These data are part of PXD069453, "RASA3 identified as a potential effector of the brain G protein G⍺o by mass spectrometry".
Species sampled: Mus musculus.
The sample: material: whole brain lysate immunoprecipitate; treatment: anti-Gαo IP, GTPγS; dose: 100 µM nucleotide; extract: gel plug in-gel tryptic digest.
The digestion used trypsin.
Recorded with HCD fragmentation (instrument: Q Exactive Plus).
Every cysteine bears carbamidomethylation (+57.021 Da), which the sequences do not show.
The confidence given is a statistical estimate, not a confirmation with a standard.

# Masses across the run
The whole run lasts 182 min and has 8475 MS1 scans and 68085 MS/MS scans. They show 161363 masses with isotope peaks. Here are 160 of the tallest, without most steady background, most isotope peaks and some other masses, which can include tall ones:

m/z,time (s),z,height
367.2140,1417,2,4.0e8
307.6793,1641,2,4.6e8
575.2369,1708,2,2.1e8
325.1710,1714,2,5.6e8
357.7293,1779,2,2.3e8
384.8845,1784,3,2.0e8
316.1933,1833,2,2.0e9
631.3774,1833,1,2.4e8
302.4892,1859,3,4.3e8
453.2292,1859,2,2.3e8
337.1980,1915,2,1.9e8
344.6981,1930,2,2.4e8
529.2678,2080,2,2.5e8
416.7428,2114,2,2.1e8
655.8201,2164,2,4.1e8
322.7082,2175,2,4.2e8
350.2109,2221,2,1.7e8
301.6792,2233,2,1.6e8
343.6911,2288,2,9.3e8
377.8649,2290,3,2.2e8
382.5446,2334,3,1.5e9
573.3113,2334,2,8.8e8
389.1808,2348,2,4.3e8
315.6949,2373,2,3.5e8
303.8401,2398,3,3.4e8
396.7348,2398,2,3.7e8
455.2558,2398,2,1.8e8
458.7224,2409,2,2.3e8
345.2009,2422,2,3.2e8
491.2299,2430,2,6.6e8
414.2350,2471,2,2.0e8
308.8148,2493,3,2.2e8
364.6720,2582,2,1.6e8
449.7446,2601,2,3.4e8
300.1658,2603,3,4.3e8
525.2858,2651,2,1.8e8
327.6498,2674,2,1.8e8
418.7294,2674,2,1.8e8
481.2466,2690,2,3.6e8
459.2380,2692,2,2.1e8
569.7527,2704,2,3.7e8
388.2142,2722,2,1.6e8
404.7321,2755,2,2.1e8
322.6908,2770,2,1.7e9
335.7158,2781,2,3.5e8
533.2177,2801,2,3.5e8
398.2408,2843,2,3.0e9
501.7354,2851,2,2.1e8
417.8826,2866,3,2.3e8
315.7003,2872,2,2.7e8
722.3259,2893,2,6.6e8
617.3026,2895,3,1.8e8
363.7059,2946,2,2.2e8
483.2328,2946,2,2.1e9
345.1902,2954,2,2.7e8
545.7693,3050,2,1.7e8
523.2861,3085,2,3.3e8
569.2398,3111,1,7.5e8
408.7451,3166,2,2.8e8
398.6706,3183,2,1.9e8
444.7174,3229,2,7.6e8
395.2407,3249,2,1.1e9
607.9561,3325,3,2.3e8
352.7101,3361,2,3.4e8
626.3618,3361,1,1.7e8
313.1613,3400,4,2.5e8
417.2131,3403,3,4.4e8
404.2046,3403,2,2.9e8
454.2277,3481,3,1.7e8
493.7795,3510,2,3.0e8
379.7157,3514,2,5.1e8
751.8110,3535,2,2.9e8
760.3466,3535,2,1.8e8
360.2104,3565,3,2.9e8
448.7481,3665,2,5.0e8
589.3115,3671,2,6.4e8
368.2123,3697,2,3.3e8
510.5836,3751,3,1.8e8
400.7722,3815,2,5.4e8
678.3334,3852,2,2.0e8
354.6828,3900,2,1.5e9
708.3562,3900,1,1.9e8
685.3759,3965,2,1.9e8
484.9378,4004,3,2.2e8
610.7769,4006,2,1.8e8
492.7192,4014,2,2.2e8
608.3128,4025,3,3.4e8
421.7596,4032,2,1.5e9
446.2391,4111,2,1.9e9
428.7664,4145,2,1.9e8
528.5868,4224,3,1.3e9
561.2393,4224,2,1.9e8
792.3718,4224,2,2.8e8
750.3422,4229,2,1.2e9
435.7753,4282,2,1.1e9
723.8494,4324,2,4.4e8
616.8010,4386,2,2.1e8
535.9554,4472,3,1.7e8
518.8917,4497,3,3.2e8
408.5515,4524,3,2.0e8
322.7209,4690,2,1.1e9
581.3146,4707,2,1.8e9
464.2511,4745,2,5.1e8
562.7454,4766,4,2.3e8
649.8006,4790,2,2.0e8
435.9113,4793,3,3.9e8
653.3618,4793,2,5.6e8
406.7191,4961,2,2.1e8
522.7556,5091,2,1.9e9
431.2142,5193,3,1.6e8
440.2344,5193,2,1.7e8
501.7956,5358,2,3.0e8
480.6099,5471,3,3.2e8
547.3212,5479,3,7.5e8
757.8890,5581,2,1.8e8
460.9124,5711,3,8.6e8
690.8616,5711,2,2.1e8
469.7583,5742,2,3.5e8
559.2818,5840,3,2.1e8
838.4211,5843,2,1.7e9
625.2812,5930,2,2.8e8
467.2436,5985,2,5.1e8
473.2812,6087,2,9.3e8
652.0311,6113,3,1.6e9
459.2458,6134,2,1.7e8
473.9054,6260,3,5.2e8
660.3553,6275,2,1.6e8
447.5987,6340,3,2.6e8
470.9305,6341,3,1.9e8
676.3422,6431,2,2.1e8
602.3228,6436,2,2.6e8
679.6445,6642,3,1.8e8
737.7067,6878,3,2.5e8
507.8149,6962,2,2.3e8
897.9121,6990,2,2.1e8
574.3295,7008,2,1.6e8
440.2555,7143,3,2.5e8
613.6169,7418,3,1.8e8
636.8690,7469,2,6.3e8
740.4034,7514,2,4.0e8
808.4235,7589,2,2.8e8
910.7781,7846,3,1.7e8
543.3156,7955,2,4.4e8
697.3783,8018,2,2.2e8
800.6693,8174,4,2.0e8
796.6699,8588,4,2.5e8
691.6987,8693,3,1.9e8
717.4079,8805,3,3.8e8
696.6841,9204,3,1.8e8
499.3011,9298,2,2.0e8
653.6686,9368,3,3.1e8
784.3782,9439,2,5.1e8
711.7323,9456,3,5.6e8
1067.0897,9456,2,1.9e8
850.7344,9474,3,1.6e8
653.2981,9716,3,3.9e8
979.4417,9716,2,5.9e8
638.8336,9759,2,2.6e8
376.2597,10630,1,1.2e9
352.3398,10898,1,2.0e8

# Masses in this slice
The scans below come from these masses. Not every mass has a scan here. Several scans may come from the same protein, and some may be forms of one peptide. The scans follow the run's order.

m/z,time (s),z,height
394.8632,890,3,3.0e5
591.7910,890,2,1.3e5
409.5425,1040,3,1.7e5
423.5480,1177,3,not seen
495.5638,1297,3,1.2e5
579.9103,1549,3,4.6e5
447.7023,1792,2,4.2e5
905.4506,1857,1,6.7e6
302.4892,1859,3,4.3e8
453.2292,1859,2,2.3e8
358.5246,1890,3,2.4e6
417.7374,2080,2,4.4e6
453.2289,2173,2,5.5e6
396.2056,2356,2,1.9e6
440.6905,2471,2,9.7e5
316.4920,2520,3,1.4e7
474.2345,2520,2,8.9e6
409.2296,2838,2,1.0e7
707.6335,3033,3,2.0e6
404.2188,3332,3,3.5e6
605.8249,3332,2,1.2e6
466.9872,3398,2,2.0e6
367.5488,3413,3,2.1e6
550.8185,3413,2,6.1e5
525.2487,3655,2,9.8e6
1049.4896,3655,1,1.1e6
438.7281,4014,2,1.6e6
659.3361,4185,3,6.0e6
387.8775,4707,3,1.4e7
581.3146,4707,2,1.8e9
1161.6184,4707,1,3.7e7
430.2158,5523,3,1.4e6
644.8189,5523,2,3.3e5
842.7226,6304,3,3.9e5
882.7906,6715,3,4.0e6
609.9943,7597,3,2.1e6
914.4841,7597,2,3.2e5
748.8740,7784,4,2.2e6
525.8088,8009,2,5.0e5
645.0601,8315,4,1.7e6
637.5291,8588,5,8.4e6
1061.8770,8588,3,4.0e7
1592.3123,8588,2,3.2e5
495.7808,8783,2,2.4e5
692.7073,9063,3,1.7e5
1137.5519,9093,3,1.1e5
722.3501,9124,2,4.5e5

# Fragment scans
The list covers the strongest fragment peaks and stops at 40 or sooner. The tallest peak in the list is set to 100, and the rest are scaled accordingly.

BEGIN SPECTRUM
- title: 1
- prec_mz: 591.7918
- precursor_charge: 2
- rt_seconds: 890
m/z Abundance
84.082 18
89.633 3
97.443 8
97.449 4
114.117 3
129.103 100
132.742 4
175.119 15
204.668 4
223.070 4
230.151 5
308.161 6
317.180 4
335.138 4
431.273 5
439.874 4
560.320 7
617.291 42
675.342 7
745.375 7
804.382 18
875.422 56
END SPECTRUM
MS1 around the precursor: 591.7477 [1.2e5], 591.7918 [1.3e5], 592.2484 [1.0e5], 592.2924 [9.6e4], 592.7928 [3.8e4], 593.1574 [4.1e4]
Marked peaks: y7 (804.382) | imm K-NH3 (84.082) | y1 (175.119) | y6 (675.342)
Candidate: KYSEQGDSLR (strong)

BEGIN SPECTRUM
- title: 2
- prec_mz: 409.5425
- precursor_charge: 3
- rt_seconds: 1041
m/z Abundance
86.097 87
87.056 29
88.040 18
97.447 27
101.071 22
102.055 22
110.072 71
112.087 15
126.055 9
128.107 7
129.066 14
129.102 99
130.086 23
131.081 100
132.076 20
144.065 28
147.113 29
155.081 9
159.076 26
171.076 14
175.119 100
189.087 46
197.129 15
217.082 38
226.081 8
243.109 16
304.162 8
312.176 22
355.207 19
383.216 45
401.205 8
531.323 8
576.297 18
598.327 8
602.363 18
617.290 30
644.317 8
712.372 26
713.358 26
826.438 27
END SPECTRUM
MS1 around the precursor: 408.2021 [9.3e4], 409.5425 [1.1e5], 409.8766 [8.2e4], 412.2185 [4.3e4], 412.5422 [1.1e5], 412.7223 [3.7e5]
Marked peaks: a2 (131.081) | y1-H2O (129.102) | imm L/I (86.097) | imm H (110.072) | y1 (147.113) | imm N (87.056) | y7 (826.438) | y6 (713.358) | b2 (159.076) | y1-NH3 (130.086) | imm Q (101.071) | y3 (355.207) | imm D (88.040) | y5 (598.327)
Candidate: SANQLDKDHAK (very strong)

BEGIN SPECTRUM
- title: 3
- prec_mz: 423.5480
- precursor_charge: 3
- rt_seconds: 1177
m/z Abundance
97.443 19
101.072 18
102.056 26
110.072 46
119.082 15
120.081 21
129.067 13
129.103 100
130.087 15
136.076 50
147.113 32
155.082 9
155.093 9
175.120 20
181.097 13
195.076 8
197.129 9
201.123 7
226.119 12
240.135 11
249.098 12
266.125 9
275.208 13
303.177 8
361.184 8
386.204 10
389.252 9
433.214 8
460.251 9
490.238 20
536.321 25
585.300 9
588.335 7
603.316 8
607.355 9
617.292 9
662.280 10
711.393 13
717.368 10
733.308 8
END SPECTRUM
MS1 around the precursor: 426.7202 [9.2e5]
Marked peaks: y1-H2O (129.103) | y1 (147.113) | imm E (102.056) | y4 (536.321) | imm F (120.081) | imm Q (101.072) | y1-NH3 (130.087) | y2 (275.208) | b2-NH3 (240.135) | b5 (662.280) | b3 (386.204) | y5 (607.355) | y3 (389.252) | y7-H2O++ (433.214)
Candidate: KQEM(+15.99)EAFNKK (very strong)

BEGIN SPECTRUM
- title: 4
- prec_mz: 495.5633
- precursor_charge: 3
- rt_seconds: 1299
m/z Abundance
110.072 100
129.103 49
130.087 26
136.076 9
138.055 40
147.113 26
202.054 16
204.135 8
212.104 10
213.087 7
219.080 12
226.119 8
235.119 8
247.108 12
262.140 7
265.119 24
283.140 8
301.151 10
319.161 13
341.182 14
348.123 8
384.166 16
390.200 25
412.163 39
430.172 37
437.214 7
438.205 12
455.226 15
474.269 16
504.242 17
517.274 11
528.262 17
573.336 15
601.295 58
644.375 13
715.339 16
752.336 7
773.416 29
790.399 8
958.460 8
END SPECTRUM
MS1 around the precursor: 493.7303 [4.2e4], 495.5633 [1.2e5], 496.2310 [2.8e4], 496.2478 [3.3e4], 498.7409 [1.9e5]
Marked peaks: imm H (110.072) | y6 (601.295) | y1-H2O (129.103) | b3-H2O (412.163) | b3 (430.172) | y1 (147.113) | y1-NH3 (130.087) | y4 (390.200) | a2 (265.119) | y10++ (528.262) | y5 (504.242) | y7 (715.339) | int. PDKN (455.226) | int. PDK (341.182) | y3 (319.161) | y6++ (301.151) | int. NP (212.104) | imm Y (136.076) | y9 (958.460) | int. HP (235.119) | int. PNA (283.140) | y2 (262.140) | int. PD (213.087) | b6-H2O (752.336)
Candidate: EYHPDKNPNAGDK (very strong)

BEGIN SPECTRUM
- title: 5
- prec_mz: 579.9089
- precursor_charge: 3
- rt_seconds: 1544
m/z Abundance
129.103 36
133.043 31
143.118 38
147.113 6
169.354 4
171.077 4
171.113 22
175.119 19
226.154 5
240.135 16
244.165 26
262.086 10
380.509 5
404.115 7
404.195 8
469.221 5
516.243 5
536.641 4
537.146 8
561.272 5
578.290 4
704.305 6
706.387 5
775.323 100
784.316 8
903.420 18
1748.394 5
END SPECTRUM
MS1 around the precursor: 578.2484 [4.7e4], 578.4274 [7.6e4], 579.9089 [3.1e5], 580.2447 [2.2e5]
Marked peaks: y6 (775.323) | a2 (143.118) | y1-H2O (129.103) | imm C(cam) (133.043) | y2 (244.165) | b2 (171.113) | y7 (903.420) | int. CT (262.086) | y3 (404.195) | y12++ (784.316) | int. CTCD (537.146) | y1 (147.113) | y2-H2O (226.154) | y8++ (516.243)
Candidate: VACTCDQKPCNCPK (very strong)

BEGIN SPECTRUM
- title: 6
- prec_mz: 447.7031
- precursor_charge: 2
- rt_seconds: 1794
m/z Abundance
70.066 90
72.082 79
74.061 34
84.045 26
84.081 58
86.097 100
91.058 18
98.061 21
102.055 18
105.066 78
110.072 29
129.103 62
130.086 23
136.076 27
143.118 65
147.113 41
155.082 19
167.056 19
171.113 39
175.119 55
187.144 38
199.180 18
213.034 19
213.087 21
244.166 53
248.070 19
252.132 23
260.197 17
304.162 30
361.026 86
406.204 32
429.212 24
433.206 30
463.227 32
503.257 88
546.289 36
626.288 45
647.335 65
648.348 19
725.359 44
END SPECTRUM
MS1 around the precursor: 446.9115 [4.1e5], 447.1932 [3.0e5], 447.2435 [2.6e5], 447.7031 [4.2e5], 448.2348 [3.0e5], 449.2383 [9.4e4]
Marked peaks: imm L/I (86.097) | y5 (647.335) | y1 (175.119) | y4 (546.289) | imm T (74.061) | y3 (433.206) | y2 (304.162) | imm E-H2O (84.045) | b2 (248.070) | imm E (102.055)
Candidate: SCTLEER (very strong)

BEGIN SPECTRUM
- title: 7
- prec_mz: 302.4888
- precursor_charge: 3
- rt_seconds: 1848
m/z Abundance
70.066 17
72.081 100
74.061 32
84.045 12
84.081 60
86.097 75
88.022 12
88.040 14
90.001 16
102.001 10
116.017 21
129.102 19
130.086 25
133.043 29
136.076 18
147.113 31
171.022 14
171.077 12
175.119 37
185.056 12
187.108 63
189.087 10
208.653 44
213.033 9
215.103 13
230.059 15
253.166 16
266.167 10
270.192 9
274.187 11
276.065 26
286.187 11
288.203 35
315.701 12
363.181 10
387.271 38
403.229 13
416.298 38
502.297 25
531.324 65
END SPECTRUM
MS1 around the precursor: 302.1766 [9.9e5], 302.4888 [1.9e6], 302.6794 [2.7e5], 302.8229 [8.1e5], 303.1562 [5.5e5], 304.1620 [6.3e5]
Marked peaks: imm V (72.081) | imm L/I (86.097) | y4 (531.324) | int. DV-CO (187.108) | imm K-NH3 (84.081) | y3++ (208.653) | y3 (416.298) | y1++ (74.061) | y1 (147.113) | a1 (133.043) | b2 (276.065) | y1-NH3 (130.086) | y1-H2O (129.102) | imm D (88.040) | int. DV (215.103) | y5++ (315.701) | y2-NH3 (286.187) | y4++ (266.167) | int. IR (270.192)
Candidate: CDVDIRK (very strong)

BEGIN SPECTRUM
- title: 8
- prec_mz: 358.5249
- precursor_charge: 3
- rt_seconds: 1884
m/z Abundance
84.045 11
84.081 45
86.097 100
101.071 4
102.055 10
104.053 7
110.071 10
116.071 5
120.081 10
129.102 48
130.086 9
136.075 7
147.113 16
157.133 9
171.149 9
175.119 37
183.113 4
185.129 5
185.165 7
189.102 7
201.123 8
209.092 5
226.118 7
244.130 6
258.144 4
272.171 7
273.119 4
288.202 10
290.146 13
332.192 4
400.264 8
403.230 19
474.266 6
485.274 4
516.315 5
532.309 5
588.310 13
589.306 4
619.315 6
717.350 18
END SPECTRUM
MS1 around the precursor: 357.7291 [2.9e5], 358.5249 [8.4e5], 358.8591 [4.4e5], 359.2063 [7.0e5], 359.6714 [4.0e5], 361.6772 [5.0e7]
Marked peaks: imm L/I (86.097) | imm K-NH3 (84.081) | y1 (175.119) | y3 (403.230) | y6 (717.350) | y5 (588.310) | y2 (290.146) | imm E-H2O (84.045) | imm E (102.055) | int. AI-CO (157.133) | a2 (201.123) | y4 (474.266) | int. DK (244.130) | int. AI (185.129) | int. KE (258.144) | y2-NH3 (273.119)
Candidate: LDKENAIDR (weak); LDKENALDR (weak)

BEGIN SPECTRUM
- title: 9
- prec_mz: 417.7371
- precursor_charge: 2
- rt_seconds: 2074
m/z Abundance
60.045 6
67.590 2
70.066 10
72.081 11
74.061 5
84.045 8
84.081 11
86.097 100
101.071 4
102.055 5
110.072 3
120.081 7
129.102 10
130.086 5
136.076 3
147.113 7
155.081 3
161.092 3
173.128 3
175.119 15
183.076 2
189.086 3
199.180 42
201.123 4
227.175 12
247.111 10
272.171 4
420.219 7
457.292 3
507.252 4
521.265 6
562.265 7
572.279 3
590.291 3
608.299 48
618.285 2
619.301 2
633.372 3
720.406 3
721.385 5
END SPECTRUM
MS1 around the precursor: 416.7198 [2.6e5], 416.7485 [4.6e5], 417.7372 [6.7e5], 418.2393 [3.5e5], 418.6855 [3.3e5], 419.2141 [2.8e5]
Marked peaks: imm L/I (86.097) | y6 (608.299) | a2 (199.180) | y1 (175.119) | b2 (227.175) | y4 (420.219) | imm S (60.045) | y5 (521.265) | y7 (721.385) | imm T (74.061) | int. LS (201.123) | int. ST-CO (161.092) | int. LS-CO (173.128) | int. ST (189.086) | y6-H2O (590.291)
Candidate: LLSTGTSR (very strong)

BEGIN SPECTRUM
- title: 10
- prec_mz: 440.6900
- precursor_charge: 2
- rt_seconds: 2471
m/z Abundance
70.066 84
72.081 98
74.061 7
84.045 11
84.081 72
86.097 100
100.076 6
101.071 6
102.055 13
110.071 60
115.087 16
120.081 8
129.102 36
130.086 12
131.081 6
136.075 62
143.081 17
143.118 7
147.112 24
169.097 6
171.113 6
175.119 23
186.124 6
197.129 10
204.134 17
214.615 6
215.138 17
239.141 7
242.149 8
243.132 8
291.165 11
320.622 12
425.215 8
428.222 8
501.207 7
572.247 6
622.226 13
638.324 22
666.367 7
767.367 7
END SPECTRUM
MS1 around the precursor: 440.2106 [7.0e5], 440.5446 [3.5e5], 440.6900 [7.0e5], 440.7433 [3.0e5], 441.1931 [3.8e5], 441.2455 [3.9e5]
Marked peaks: no ion series assigned
Candidate: unidentified

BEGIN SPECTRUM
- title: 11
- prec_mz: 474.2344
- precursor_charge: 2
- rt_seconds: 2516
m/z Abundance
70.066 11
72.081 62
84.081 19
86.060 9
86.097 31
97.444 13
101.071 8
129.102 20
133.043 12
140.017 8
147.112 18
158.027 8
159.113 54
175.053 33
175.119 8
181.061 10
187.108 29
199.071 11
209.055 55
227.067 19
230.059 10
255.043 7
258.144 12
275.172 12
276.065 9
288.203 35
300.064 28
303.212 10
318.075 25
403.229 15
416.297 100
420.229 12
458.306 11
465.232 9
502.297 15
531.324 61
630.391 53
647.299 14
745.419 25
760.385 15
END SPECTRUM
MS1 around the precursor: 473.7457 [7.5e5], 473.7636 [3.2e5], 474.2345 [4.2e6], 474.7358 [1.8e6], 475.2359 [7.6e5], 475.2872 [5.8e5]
Against scan 7, this peptide measures about 42.01 Da heavier. Shared peaks include scan 7's y1, y3 and y4. Shifted by that mass: that scan's b2 to 318.075.
Marked peaks: y3 (416.297) | imm V (72.081) | y4 (531.324) | y5 (630.391) | a1 (175.053) | imm L/I (86.097) | b2-H2O (300.064) | y6 (745.419) | b2 (318.075) | y1-H2O (129.102) | imm K-NH3 (84.081) | y1 (147.112) | imm C(cam) (133.043) | y2 (303.212) | parent-H2O++ (465.232)
Candidate: (+42.01)-CDVDIRK (strong)

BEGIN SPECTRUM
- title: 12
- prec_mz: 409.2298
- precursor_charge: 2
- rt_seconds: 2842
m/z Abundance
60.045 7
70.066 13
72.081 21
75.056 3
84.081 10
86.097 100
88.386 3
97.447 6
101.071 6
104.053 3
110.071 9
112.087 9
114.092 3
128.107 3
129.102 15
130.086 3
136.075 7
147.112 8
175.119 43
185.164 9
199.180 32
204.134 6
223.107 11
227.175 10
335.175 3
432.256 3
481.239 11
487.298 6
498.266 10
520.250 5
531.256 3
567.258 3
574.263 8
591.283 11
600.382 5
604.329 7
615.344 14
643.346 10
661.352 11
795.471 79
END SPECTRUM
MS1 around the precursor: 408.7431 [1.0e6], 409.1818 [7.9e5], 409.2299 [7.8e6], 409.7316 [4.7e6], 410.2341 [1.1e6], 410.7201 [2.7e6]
Marked peaks: imm L/I (86.097) | y1 (175.119) | a2 (199.180) | a6 (615.344) | imm P (70.066) | y5 (591.283) | b2 (227.175) | b6 (643.346) | imm R-NH3 (112.087) | y5-NH3 (574.263) | y4 (520.250)
Candidate: IIAPPER, carrying a sodium ion in place of a proton (+21.982 Da) at an undetermined site (strong)

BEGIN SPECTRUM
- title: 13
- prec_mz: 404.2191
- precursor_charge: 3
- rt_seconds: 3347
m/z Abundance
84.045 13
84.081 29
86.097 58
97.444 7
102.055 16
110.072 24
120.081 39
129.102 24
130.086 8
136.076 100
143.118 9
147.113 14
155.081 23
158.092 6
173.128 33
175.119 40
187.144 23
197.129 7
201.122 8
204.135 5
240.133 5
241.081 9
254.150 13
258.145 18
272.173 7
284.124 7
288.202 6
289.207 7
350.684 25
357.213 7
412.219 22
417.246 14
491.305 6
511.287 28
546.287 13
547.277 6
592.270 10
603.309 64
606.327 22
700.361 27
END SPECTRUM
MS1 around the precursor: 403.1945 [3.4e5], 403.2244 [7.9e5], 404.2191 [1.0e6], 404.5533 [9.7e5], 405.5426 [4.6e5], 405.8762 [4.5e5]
Marked peaks: y5 (603.309) | imm L/I (86.097) | y1 (175.119) | imm K-NH3 (84.081) | b5 (511.287) | y6 (700.361) | y6++ (350.684) | int. PG (155.081) | b4 (412.219) | b2 (258.145) | imm E (102.055) | y3 (417.246) | y4 (546.287) | imm E-H2O (84.045) | int. PGV (254.150) | int. VP (197.129) | int. EPG (284.124) | y1-NH3 (158.092) | b2-H2O (240.133)
Candidate: KEPGVPGELER (very strong)

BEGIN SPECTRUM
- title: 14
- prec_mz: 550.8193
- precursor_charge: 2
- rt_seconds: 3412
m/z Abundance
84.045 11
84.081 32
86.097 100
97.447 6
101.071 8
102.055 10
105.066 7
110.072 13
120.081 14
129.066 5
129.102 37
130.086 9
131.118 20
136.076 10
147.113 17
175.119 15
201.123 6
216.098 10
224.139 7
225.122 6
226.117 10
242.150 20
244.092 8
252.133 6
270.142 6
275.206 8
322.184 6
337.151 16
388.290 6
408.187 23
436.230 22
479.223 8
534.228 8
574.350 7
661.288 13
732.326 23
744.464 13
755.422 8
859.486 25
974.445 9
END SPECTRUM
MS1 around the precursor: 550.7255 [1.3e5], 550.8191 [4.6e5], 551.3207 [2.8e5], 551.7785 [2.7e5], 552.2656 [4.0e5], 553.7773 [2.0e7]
Marked peaks: imm L/I (86.097) | y1-H2O (129.102) | imm K-NH3 (84.081) | y8 (859.486) | b2 (242.150) | y1 (147.113) | y7 (744.464) | imm E-H2O (84.045) | imm E (102.055) | y1-NH3 (130.086) | imm Q (101.071) | y2 (275.206) | y5 (574.350) | b2-H2O (224.139) | b2-NH3 (225.122) | y3 (388.290)
Candidate: IQDGLGELKK (very strong)

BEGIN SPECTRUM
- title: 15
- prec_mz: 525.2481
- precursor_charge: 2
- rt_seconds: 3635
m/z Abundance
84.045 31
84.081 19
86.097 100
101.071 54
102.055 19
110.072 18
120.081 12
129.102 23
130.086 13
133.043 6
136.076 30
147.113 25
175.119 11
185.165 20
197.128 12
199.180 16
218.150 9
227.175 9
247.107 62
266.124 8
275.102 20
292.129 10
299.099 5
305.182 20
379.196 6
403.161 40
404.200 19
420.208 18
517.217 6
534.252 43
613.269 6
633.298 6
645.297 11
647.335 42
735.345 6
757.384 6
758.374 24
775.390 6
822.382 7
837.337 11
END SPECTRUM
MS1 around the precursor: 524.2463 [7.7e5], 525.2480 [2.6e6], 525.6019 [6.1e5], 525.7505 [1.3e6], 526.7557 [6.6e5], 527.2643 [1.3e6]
Marked peaks: imm L/I (86.097) | y1 (147.113) | y1-H2O (129.102) | a2 (185.165) | y3 (404.200) | imm K-NH3 (84.081) | y1-NH3 (130.086) | y6 (837.337) | imm C(cam) (133.043)
Candidate: VLCCLPCK (strong)

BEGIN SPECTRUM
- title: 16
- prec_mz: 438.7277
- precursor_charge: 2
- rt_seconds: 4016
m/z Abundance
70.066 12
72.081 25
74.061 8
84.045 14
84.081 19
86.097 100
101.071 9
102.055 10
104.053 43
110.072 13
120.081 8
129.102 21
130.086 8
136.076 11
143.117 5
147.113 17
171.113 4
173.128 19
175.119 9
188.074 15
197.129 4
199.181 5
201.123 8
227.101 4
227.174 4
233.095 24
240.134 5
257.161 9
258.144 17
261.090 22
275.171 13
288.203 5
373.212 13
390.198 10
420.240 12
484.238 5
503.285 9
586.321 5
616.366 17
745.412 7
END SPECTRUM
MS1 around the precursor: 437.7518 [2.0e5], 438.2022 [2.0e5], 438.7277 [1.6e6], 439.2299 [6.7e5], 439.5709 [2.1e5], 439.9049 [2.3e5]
Marked peaks: imm L/I (86.097) | imm M (104.053) | a2 (233.095) | b2 (261.090) | y1-H2O (129.102) | imm K-NH3 (84.081) | y2-NH3 (258.144) | y1 (147.113) | y5 (616.366) | imm E-H2O (84.045) | y6++ (373.212) | y2 (275.171) | imm E (102.055) | y3 (390.198) | imm Q (101.071) | y4 (503.285) | y2-H2O (257.161) | y1-NH3 (130.086) | y6 (745.412) | int. LL-CO (199.181) | int. LL (227.174)
Candidate: MELLDQK (very strong)

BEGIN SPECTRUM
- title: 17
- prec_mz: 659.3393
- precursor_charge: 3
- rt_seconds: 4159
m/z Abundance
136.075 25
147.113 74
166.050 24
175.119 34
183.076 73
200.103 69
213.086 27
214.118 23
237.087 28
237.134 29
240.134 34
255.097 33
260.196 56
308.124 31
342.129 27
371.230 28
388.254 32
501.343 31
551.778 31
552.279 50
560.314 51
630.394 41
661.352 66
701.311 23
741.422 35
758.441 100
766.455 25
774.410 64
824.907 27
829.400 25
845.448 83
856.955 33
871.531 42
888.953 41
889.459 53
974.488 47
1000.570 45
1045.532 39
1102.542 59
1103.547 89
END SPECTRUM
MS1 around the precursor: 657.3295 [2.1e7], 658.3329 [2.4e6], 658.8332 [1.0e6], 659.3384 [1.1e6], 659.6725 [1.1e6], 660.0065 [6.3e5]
Marked peaks: y6 (758.441) | y1 (147.113) | b2-NH3 (183.076) | b2 (200.103) | y2 (260.196) | y14++ isotope (889.459) | y8 (1000.570) | y7 (871.531) | y14++ (888.953) | y6-NH3 (741.422) | y14-CH4SO++ (856.955) | y3 (388.254) | y4 (501.343) | y3-NH3 (371.230) | y13++ (824.907) | b7 (829.400) | b6 (701.311)
Candidate: AQKDEEKM(+15.99)EIQEIQLK (very strong)

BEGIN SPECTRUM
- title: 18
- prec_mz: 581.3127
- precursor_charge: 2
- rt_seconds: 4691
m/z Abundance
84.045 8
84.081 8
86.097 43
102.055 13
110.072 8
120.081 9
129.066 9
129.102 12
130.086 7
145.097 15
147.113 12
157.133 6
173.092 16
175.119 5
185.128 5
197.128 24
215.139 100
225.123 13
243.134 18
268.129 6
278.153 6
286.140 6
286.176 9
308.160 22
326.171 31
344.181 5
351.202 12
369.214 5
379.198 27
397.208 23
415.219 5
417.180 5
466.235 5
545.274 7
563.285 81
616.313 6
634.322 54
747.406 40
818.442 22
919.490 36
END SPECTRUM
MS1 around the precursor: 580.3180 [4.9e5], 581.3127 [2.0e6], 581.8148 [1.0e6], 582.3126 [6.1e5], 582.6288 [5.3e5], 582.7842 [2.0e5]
Marked peaks: a2 (215.139) | y5 (563.285) | y6 (634.322) | imm L/I (86.097) | y7 (747.406) | y9 (919.490) | b3-H2O (326.171) | y3 (379.198) | b4-H2O (397.208) | y8 (818.442) | b2 (243.134) | int. TA (173.092) | int. TA-CO (145.097) | b2-H2O (225.123) | a1 (102.055) | y1 (147.113) | y1-H2O (129.102) | int. ITA (286.176) | imm E-H2O (84.045) | imm K-NH3 (84.081) | y1-NH3 (130.086) | y5-H2O (545.274) | int. PST (286.140) | int. PST-H2O (268.129) | y2 (278.153) | y6-H2O (616.313) | int. AL-CO (157.133) | y4 (466.235) | b4 (415.219) | int. AL (185.128) | b3 (344.181) | int. PSTM (417.180) | int. LAPS (369.214)
Candidate: EITALAPSTMK (very strong)

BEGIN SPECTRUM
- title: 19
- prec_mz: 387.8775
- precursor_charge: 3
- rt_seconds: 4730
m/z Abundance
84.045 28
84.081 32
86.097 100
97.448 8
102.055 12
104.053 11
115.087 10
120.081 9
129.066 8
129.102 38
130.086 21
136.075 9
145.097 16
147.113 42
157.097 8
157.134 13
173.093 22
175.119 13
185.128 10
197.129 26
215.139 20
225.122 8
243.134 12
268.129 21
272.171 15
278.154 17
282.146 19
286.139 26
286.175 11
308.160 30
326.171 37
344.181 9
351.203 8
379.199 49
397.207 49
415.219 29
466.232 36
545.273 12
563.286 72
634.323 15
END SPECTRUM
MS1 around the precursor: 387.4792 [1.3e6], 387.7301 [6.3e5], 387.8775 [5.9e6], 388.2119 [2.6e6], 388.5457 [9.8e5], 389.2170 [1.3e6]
The same neutral mass as scan 18, at another charge. Recurring here: scan 18's b3, b4, y1, y2, y3, y4, y5 and y6.
Marked peaks: imm L/I (86.097) | y5 (563.286) | b4-H2O (397.207) | y3 (379.199) | y1 (147.113) | y1-H2O (129.102) | b3-H2O (326.171) | y4 (466.232) | imm K-NH3 (84.081) | b4 (415.219) | imm E-H2O (84.045) | int. PST (286.139) | int. TA (173.093) | y1-NH3 (130.086) | int. PST-H2O (268.129) | a2 (215.139) | y5++ (282.146) | y2 (278.154) | int. TA-CO (145.097) | y6 (634.323) | int. AL-CO (157.134) | b2 (243.134) | y5-H2O (545.273) | a1 (102.055) | imm M (104.053) | int. ITA (286.175) | int. AL (185.128) | b3 (344.181) | b2-H2O (225.122)
Candidate: EITALAPSTMK (very strong)

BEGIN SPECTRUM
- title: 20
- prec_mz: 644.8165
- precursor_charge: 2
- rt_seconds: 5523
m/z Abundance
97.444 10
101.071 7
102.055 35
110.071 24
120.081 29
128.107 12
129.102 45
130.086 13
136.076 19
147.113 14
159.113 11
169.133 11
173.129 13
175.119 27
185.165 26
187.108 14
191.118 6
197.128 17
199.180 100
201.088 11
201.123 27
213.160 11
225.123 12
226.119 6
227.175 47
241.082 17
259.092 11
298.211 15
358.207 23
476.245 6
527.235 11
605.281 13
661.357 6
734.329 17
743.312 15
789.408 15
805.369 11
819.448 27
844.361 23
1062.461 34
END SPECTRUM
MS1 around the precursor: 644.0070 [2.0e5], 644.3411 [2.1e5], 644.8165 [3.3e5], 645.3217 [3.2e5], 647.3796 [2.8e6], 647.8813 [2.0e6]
Marked peaks: a2 (199.180) | b2 (227.175) | imm E (102.055) | y9 (1062.461) | imm F (120.081) | imm H (110.071) | y7 (844.361) | b3 (298.211) | y6 (743.312) | y4 (527.235)
Candidate: LIAFTSEHSHF (very strong)

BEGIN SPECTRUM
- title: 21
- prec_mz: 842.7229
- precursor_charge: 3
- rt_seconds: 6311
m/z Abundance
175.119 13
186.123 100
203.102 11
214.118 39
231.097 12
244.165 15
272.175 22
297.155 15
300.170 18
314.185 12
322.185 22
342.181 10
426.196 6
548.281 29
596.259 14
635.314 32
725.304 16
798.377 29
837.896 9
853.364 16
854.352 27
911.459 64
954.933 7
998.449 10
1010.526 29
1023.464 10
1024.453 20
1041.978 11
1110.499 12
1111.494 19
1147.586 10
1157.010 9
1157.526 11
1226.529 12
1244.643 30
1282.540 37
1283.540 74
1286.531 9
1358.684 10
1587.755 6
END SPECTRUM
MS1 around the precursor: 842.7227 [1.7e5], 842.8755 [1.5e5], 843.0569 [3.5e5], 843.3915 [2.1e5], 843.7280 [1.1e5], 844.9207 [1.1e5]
Marked peaks: a2 (186.123) | y7 (911.459) | b2 (214.118) | y5 (635.314) | y10 (1244.643) | y8 (1010.526) | y6 (798.377) | y4 (548.281) | y2 (322.185) | b3-H2O (297.155) | y1 (175.119) | int. TE (231.097) | int. TE-CO (203.102) | y19++ (1041.978) | y11 (1358.684) | y9 (1147.586) | y15++ (837.896) | b4-H2O (426.196) | y14 (1587.755)
Candidate: NVTESSSFSGGDNPHVLYSPEFR (very strong)

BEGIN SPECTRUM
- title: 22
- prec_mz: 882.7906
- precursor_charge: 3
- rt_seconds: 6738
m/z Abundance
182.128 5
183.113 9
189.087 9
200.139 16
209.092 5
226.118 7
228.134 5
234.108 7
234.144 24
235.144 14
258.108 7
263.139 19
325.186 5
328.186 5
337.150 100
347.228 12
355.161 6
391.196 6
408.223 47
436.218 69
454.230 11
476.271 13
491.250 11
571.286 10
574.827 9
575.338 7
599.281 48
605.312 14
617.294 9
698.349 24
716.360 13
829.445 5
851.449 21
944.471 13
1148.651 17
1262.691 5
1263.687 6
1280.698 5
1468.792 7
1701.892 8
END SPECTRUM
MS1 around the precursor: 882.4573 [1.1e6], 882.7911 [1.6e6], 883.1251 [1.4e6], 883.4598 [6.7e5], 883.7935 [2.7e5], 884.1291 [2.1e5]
Marked peaks: no ion series assigned
Candidate: unknown

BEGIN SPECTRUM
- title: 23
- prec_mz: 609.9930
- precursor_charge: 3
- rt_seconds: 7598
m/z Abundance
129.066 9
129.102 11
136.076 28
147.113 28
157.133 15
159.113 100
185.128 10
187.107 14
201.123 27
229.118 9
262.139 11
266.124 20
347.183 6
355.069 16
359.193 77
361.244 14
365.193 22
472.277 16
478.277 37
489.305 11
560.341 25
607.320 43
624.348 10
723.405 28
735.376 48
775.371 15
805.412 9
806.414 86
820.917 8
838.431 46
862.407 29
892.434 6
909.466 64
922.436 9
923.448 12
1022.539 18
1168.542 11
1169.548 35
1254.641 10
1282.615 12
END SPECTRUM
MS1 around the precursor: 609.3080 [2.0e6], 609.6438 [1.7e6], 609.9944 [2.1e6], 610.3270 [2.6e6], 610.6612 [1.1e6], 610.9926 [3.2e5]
Marked peaks: b7 (806.414) | y8 (909.466) | b6 (735.376) | y7 (838.431) | b5 (607.320) | b4 (478.277) | imm Y (136.076) | y6 (723.405) | y1 (147.113) | y5 (560.341) | b3 (365.193) | b2 (266.124) | y4-NH3 (472.277) | int. AL-CO (157.133) | y3 (361.244) | y4 (489.305) | y1-H2O (129.102) | int. AL (185.128) | b3-H2O (347.183) | y8-NH3 (892.434)
Candidate: HQVLEQALADYAQTIK (very strong)

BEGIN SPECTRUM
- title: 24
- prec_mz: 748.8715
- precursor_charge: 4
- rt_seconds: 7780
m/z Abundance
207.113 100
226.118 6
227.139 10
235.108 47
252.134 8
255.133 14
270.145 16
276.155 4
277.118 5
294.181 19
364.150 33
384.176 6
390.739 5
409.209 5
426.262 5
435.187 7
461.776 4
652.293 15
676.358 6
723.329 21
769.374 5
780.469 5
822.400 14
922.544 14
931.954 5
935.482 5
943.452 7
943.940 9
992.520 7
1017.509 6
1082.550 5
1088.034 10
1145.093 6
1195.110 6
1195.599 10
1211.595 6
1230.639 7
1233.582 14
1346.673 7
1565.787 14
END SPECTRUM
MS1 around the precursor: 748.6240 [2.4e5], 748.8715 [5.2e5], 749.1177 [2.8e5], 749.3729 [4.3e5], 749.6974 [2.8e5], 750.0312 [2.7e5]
Marked peaks: a2 (207.113) | b2 (235.108) | b3 (364.150) | y7 (723.329) | y2 (294.181) | int. PAT (270.145) | y6 (652.293) | y14 (1565.787) | y8 (822.400) | y20++ (1088.034) | int. PAT-H2O (252.134) | b4 (435.187) | y22++ (1195.110) | y11 (1211.595) | int. FE (277.118) | y9 (935.482) | y10 (1082.550) | y3 (409.209)
Candidate: SFEAPATINSASLHPEKEFLVAGGEDFK isolated at M+1 (moderate); SFEAPATIN(+0.98)SASLHPEKEFLVAGGEDFK (very weak)

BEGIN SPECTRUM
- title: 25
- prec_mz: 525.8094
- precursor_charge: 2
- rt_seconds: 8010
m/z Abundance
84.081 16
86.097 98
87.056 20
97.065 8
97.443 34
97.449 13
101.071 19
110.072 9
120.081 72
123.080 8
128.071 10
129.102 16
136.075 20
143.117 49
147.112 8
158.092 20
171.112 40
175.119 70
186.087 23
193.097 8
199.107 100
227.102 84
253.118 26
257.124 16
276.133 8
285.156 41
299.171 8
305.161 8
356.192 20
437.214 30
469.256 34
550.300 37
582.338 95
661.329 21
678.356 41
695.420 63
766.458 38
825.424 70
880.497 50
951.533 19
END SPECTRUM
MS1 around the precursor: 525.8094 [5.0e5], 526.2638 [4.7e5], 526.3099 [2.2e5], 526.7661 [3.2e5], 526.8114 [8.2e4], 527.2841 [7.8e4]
Marked peaks: imm L/I (86.097) | y4 (582.338) | imm F (120.081) | y1 (175.119) | y5 (695.420) | y7 (880.497) | a2 (143.117) | b3 (285.156) | b2 (171.112) | y6 (766.458) | y3 (469.256) | int. AN (186.087) | b4 (356.192) | imm N (87.056) | y1-NH3 (158.092) | y8 (951.533) | int. ANA (257.124) | int. NAI (299.171) | y2-NH3 (305.161)
Candidate: VANAILFFR (very strong)

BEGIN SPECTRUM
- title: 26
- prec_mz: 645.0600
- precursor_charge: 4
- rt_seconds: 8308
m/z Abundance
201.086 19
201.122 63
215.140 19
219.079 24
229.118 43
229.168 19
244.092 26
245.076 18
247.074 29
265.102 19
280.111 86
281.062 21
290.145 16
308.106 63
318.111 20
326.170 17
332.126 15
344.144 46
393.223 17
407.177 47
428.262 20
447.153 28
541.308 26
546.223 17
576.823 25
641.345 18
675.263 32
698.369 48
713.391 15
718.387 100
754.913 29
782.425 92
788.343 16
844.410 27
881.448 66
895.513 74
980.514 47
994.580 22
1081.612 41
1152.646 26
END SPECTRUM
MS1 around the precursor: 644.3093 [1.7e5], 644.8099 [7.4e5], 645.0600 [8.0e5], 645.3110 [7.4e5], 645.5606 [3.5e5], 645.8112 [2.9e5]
Marked peaks: no ion series assigned
Candidate: no peptide assigned

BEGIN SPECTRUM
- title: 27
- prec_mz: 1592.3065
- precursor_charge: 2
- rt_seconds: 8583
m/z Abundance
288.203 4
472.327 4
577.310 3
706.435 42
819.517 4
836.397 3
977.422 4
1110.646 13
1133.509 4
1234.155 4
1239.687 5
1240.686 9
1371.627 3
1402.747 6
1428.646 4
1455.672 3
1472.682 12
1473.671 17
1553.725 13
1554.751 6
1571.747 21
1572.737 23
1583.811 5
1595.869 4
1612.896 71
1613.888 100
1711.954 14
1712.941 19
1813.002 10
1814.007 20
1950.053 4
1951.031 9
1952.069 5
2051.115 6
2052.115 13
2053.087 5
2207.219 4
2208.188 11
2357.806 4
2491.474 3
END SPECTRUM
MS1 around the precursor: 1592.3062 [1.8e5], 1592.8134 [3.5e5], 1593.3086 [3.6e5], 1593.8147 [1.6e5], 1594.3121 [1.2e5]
Marked peaks: y14 isotope (1613.888) | y14 (1612.896) | y6 (706.435) | b16 (1571.747) | y16 isotope (1814.007) | y15 (1711.954) | b16-H2O (1553.725) | y18 isotope (2052.115) | y10 (1110.646) | b15 (1472.682) | y16 (1813.002) | y12 (1402.747) | y18 (2051.115) | parent-NH3++ (1583.811) | y11 (1239.687) | y7 (819.517) | y20 (2207.219) | y2 (288.203) | y4 (472.327) | y14-NH3 (1595.869) | b10 (977.422) | y17 (1950.053) | b12 (1133.509) | b14 (1371.627)
Candidate: TTGIVMDSGDGVTHTVPIYEGYALPHAILR (strong)

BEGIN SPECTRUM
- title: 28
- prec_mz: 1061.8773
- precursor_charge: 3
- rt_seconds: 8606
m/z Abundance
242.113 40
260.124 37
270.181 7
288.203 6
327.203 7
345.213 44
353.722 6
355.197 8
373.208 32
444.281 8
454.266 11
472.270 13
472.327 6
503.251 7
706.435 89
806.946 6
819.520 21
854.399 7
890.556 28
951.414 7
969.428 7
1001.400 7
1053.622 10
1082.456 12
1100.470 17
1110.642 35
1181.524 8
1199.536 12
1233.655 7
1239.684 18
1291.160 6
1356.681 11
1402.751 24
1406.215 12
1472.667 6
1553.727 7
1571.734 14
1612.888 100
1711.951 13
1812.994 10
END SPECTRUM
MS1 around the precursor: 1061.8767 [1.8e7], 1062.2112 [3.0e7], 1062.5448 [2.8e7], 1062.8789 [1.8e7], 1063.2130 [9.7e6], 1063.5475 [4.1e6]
Same neutral mass as scan 27, in a different charge state and at about the same time. Shared peaks include that scan's y6, y7, y10, y11, y12, y14, y15 and y16.
Marked peaks: y14 (1612.888) | y6 (706.435) | a4 (345.213) | b3-H2O (242.113) | b3 (260.124) | y10 (1110.642) | b4 (373.208) | y8 (890.556) | y12 (1402.751) | y7 (819.520) | y11 (1239.684) | b16 (1571.734) | y15 (1711.951) | y26++ (1406.215) | y25++ (1356.681) | b5-H2O (454.266) | y9 (1053.622) | y16 (1812.994) | b4-H2O (355.197) | int. GIV (270.181) | b16-H2O (1553.727) | int. PIYE (503.251) | y24++ (1291.160) | b15 (1472.667) | y4 (472.327) | y14++ (806.946) | y2 (288.203) | y6++ (353.722)
Candidate: TTGIVMDSGDGVTHTVPIYEGYALPHAILR (very strong)

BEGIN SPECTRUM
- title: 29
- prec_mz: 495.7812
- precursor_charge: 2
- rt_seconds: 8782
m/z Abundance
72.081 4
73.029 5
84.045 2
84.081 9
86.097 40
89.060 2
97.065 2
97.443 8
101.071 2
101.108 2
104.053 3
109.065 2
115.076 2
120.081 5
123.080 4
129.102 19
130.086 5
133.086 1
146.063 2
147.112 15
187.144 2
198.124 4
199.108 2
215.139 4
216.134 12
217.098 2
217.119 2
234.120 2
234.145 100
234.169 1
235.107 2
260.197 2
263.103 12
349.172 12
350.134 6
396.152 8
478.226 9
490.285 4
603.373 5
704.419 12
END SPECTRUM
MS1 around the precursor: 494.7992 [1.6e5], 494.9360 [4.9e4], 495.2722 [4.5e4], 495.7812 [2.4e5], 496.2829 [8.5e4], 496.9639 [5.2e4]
Marked peaks: imm L/I (86.097) | y1-H2O (129.102) | y1 (147.112) | y6 (704.419) | imm K-NH3 (84.081) | y1-NH3 (130.086) | y5 (603.373) | y4 (490.285) | imm M (104.053) | y2 (260.197) | a1 (146.063) | imm E-H2O (84.045) | imm K (101.108)
Candidate: (+42.01)-MITLTELK (very strong)

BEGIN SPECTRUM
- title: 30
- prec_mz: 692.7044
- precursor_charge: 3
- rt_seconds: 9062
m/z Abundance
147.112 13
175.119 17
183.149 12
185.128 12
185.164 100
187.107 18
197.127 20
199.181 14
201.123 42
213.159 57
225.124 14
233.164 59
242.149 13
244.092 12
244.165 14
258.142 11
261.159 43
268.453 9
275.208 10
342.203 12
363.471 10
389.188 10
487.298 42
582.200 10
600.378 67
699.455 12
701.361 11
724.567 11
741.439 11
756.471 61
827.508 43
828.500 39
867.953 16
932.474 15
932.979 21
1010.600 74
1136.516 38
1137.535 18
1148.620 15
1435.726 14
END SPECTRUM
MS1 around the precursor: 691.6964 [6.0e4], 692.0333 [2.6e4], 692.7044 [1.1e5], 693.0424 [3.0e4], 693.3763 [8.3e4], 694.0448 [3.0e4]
Marked peaks: a2 (185.164) | y5 (600.378) | y7 (756.471) | b2 (213.159) | y8 (827.508) | y4 (487.298) | b11 (1136.516) | y18++ isotope (932.979) | y1 (175.119) | y17++ (867.953) | y18++ (932.474) | int. LQ (242.149) | b3 (342.203) | int. LA (185.128) | y6 (699.455)
Candidate: VIESTQGLGNDLAGVLALQR, carrying a sodium ion in place of a proton (+21.982 Da) at an undetermined site (weak)

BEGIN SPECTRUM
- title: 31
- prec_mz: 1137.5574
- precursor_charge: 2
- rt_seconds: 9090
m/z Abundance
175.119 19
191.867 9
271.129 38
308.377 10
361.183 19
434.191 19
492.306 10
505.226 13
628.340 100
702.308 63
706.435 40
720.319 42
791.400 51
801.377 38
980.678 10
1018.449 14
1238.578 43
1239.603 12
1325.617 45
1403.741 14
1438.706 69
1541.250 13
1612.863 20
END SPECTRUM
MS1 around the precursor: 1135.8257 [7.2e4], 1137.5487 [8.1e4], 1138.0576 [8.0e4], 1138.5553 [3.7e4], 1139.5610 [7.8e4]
Marked peaks: no ion series assigned
Candidate: unidentified

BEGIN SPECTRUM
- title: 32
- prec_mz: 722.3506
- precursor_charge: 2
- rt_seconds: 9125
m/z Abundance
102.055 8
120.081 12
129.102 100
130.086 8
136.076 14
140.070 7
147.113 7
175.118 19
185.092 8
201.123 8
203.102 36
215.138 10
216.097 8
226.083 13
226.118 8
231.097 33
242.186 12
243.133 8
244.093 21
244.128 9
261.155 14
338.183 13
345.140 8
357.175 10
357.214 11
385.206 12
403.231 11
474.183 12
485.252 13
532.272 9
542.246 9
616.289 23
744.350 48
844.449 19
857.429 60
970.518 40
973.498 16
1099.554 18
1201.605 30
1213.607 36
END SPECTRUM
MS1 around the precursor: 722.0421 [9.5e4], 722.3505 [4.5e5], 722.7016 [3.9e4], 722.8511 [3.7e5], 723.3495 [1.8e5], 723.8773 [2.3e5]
Marked peaks: y6 (857.429) | y5 (744.350) | y7 (970.518) | a2 (203.102) | y9 (1213.607) | b2 (231.097) | y4 (616.289) | int. EN (244.093) | y1 (175.118) | y8 (1099.554) | imm Y (136.076) | int. EN-H2O (226.083) | y3 (485.252) | y2 (338.183) | b4 (474.183) | imm F (120.081) | int. NEL (357.175) | int. EL-CO (215.138) | b3 (345.140) | int. EL (243.133) | imm E (102.055) | int. EN-CO (216.097)
Candidate: TENELLQMFYR (very strong)

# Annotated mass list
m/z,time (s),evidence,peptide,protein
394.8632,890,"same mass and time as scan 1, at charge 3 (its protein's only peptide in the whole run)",KYSEQGDSLR,Spata31e4 (rests on one peptide)
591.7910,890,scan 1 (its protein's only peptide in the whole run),KYSEQGDSLR,Spata31e4 (rests on one peptide)
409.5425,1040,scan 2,SANQLDKDHAK,Mtss2
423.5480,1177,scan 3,KQEM(+15.99)EAFNKK,Sptbn2
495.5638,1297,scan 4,EYHPDKNPNAGDK,Dnaja2
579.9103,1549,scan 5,VACTCDQKPCNCPK,Gad2
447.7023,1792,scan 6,SCTLEER,Pmm1
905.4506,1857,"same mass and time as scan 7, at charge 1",CDVDIRK,Actb (or a close relative)
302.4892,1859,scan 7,CDVDIRK,Actb (or a close relative)
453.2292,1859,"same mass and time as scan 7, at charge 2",CDVDIRK,Actb (or a close relative)
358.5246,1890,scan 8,LDKENAIDR (I or L uncertain),Tpm1 (or a close relative)
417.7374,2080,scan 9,LLSTGTSR,Coro2a
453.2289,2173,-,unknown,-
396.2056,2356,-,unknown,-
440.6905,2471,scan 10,unknown,-
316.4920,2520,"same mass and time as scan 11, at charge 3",(+42.01)-CDVDIRK,Actb (or a close relative)
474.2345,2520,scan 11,(+42.01)-CDVDIRK,Actb (or a close relative)
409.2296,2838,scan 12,"IIAPPER, carrying a sodium ion in place of a proton (+21.982 Da) at an undetermined site",Actb (or a close relative)
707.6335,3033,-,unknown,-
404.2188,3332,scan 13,KEPGVPGELER,Myh14 (or a close relative)
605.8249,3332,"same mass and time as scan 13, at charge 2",KEPGVPGELER,Myh14 (or a close relative)
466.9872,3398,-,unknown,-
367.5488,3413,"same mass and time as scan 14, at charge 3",IQDGLGELKK,Cul1
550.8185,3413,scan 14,IQDGLGELKK,Cul1
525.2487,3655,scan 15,VLCCLPCK,Lrrc8b
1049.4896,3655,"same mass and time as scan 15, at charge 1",VLCCLPCK,Lrrc8b
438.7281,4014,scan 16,MELLDQK,Pick1 (or a close relative)
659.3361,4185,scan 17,AQKDEEKM(+15.99)EIQEIQLK,Tpm1
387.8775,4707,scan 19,EITALAPSTMK,Actb (or a close relative)
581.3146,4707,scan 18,EITALAPSTMK,Actb (or a close relative)
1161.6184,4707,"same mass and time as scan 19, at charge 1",EITALAPSTMK,Actb (or a close relative)
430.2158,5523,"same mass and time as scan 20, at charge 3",LIAFTSEHSHF,Gad2
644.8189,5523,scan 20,LIAFTSEHSHF,Gad2
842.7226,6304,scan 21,NVTESSSFSGGDNPHVLYSPEFR,Mag
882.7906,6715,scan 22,unknown,-
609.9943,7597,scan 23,HQVLEQALADYAQTIK,Sptbn2
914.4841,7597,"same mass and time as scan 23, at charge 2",HQVLEQALADYAQTIK,Sptbn2
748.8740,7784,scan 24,SFEAPATINSASLHPEKEFLVAGGEDFK isolated at M+1 (uncertain),"Strap, if the peptide is right"
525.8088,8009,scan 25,VANAILFFR,Tmx2
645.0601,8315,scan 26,unknown,-
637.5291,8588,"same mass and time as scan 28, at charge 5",TTGIVMDSGDGVTHTVPIYEGYALPHAILR,Actb (or a close relative)
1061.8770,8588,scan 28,TTGIVMDSGDGVTHTVPIYEGYALPHAILR,Actb (or a close relative)
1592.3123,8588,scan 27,TTGIVMDSGDGVTHTVPIYEGYALPHAILR,Actb (or a close relative)
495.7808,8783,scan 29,(+42.01)-MITLTELK,Lrrc8b
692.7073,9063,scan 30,VIESTQGLGNDLAGVLALQR with a sodium ion in place of a proton (+21.982 Da) (unlocalised) (only a guess),"Sptbn2, if the peptide is right"
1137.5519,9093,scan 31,unknown,-
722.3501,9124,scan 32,TENELLQMFYR,Coro2a

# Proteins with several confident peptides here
- Scans 3 and 23: 2 peptides of Spectrin beta chain (Sptbn2, Q68FG2). These scans cover residues 1630-1645 and 2228-2237 of its 2388 residues. Scan 30 may belong here too.
- Scans 5 and 20: 2 peptides of Glutamate decarboxylase 2 (Gad2, P48320). These scans cover residues 71-84 and 273-283 of its 585 residues.
- Scans 7, 11, 12, 18, 19, 27 and 28: 4 peptides of Actin, cytoplasmic 1 (Actb, P60710). These scans cover residues 148-177, 285-291, 316-326 and 329-335 of its 375 residues. Each could also come from a close relative.
- Scans 8 and 17: 2 peptides of Tropomyosin alpha-1 chain (Tpm1, P58771). These scans cover residues 13-21 and 134-149 of its 284 residues. 1 of the peptides could also come from a close relative.
- Scans 9 and 32: 2 peptides of Coronin-2A (Coro2a, Q8C0P5). These scans cover residues 237-244 and 478-488 of its 524 residues.
- Scans 15 and 29: 2 peptides of Volume-regulated anion channel subunit LRRC8B (Lrrc8b, Q5DU41). These scans cover residues 1-8 and 52-59 of its 803 residues.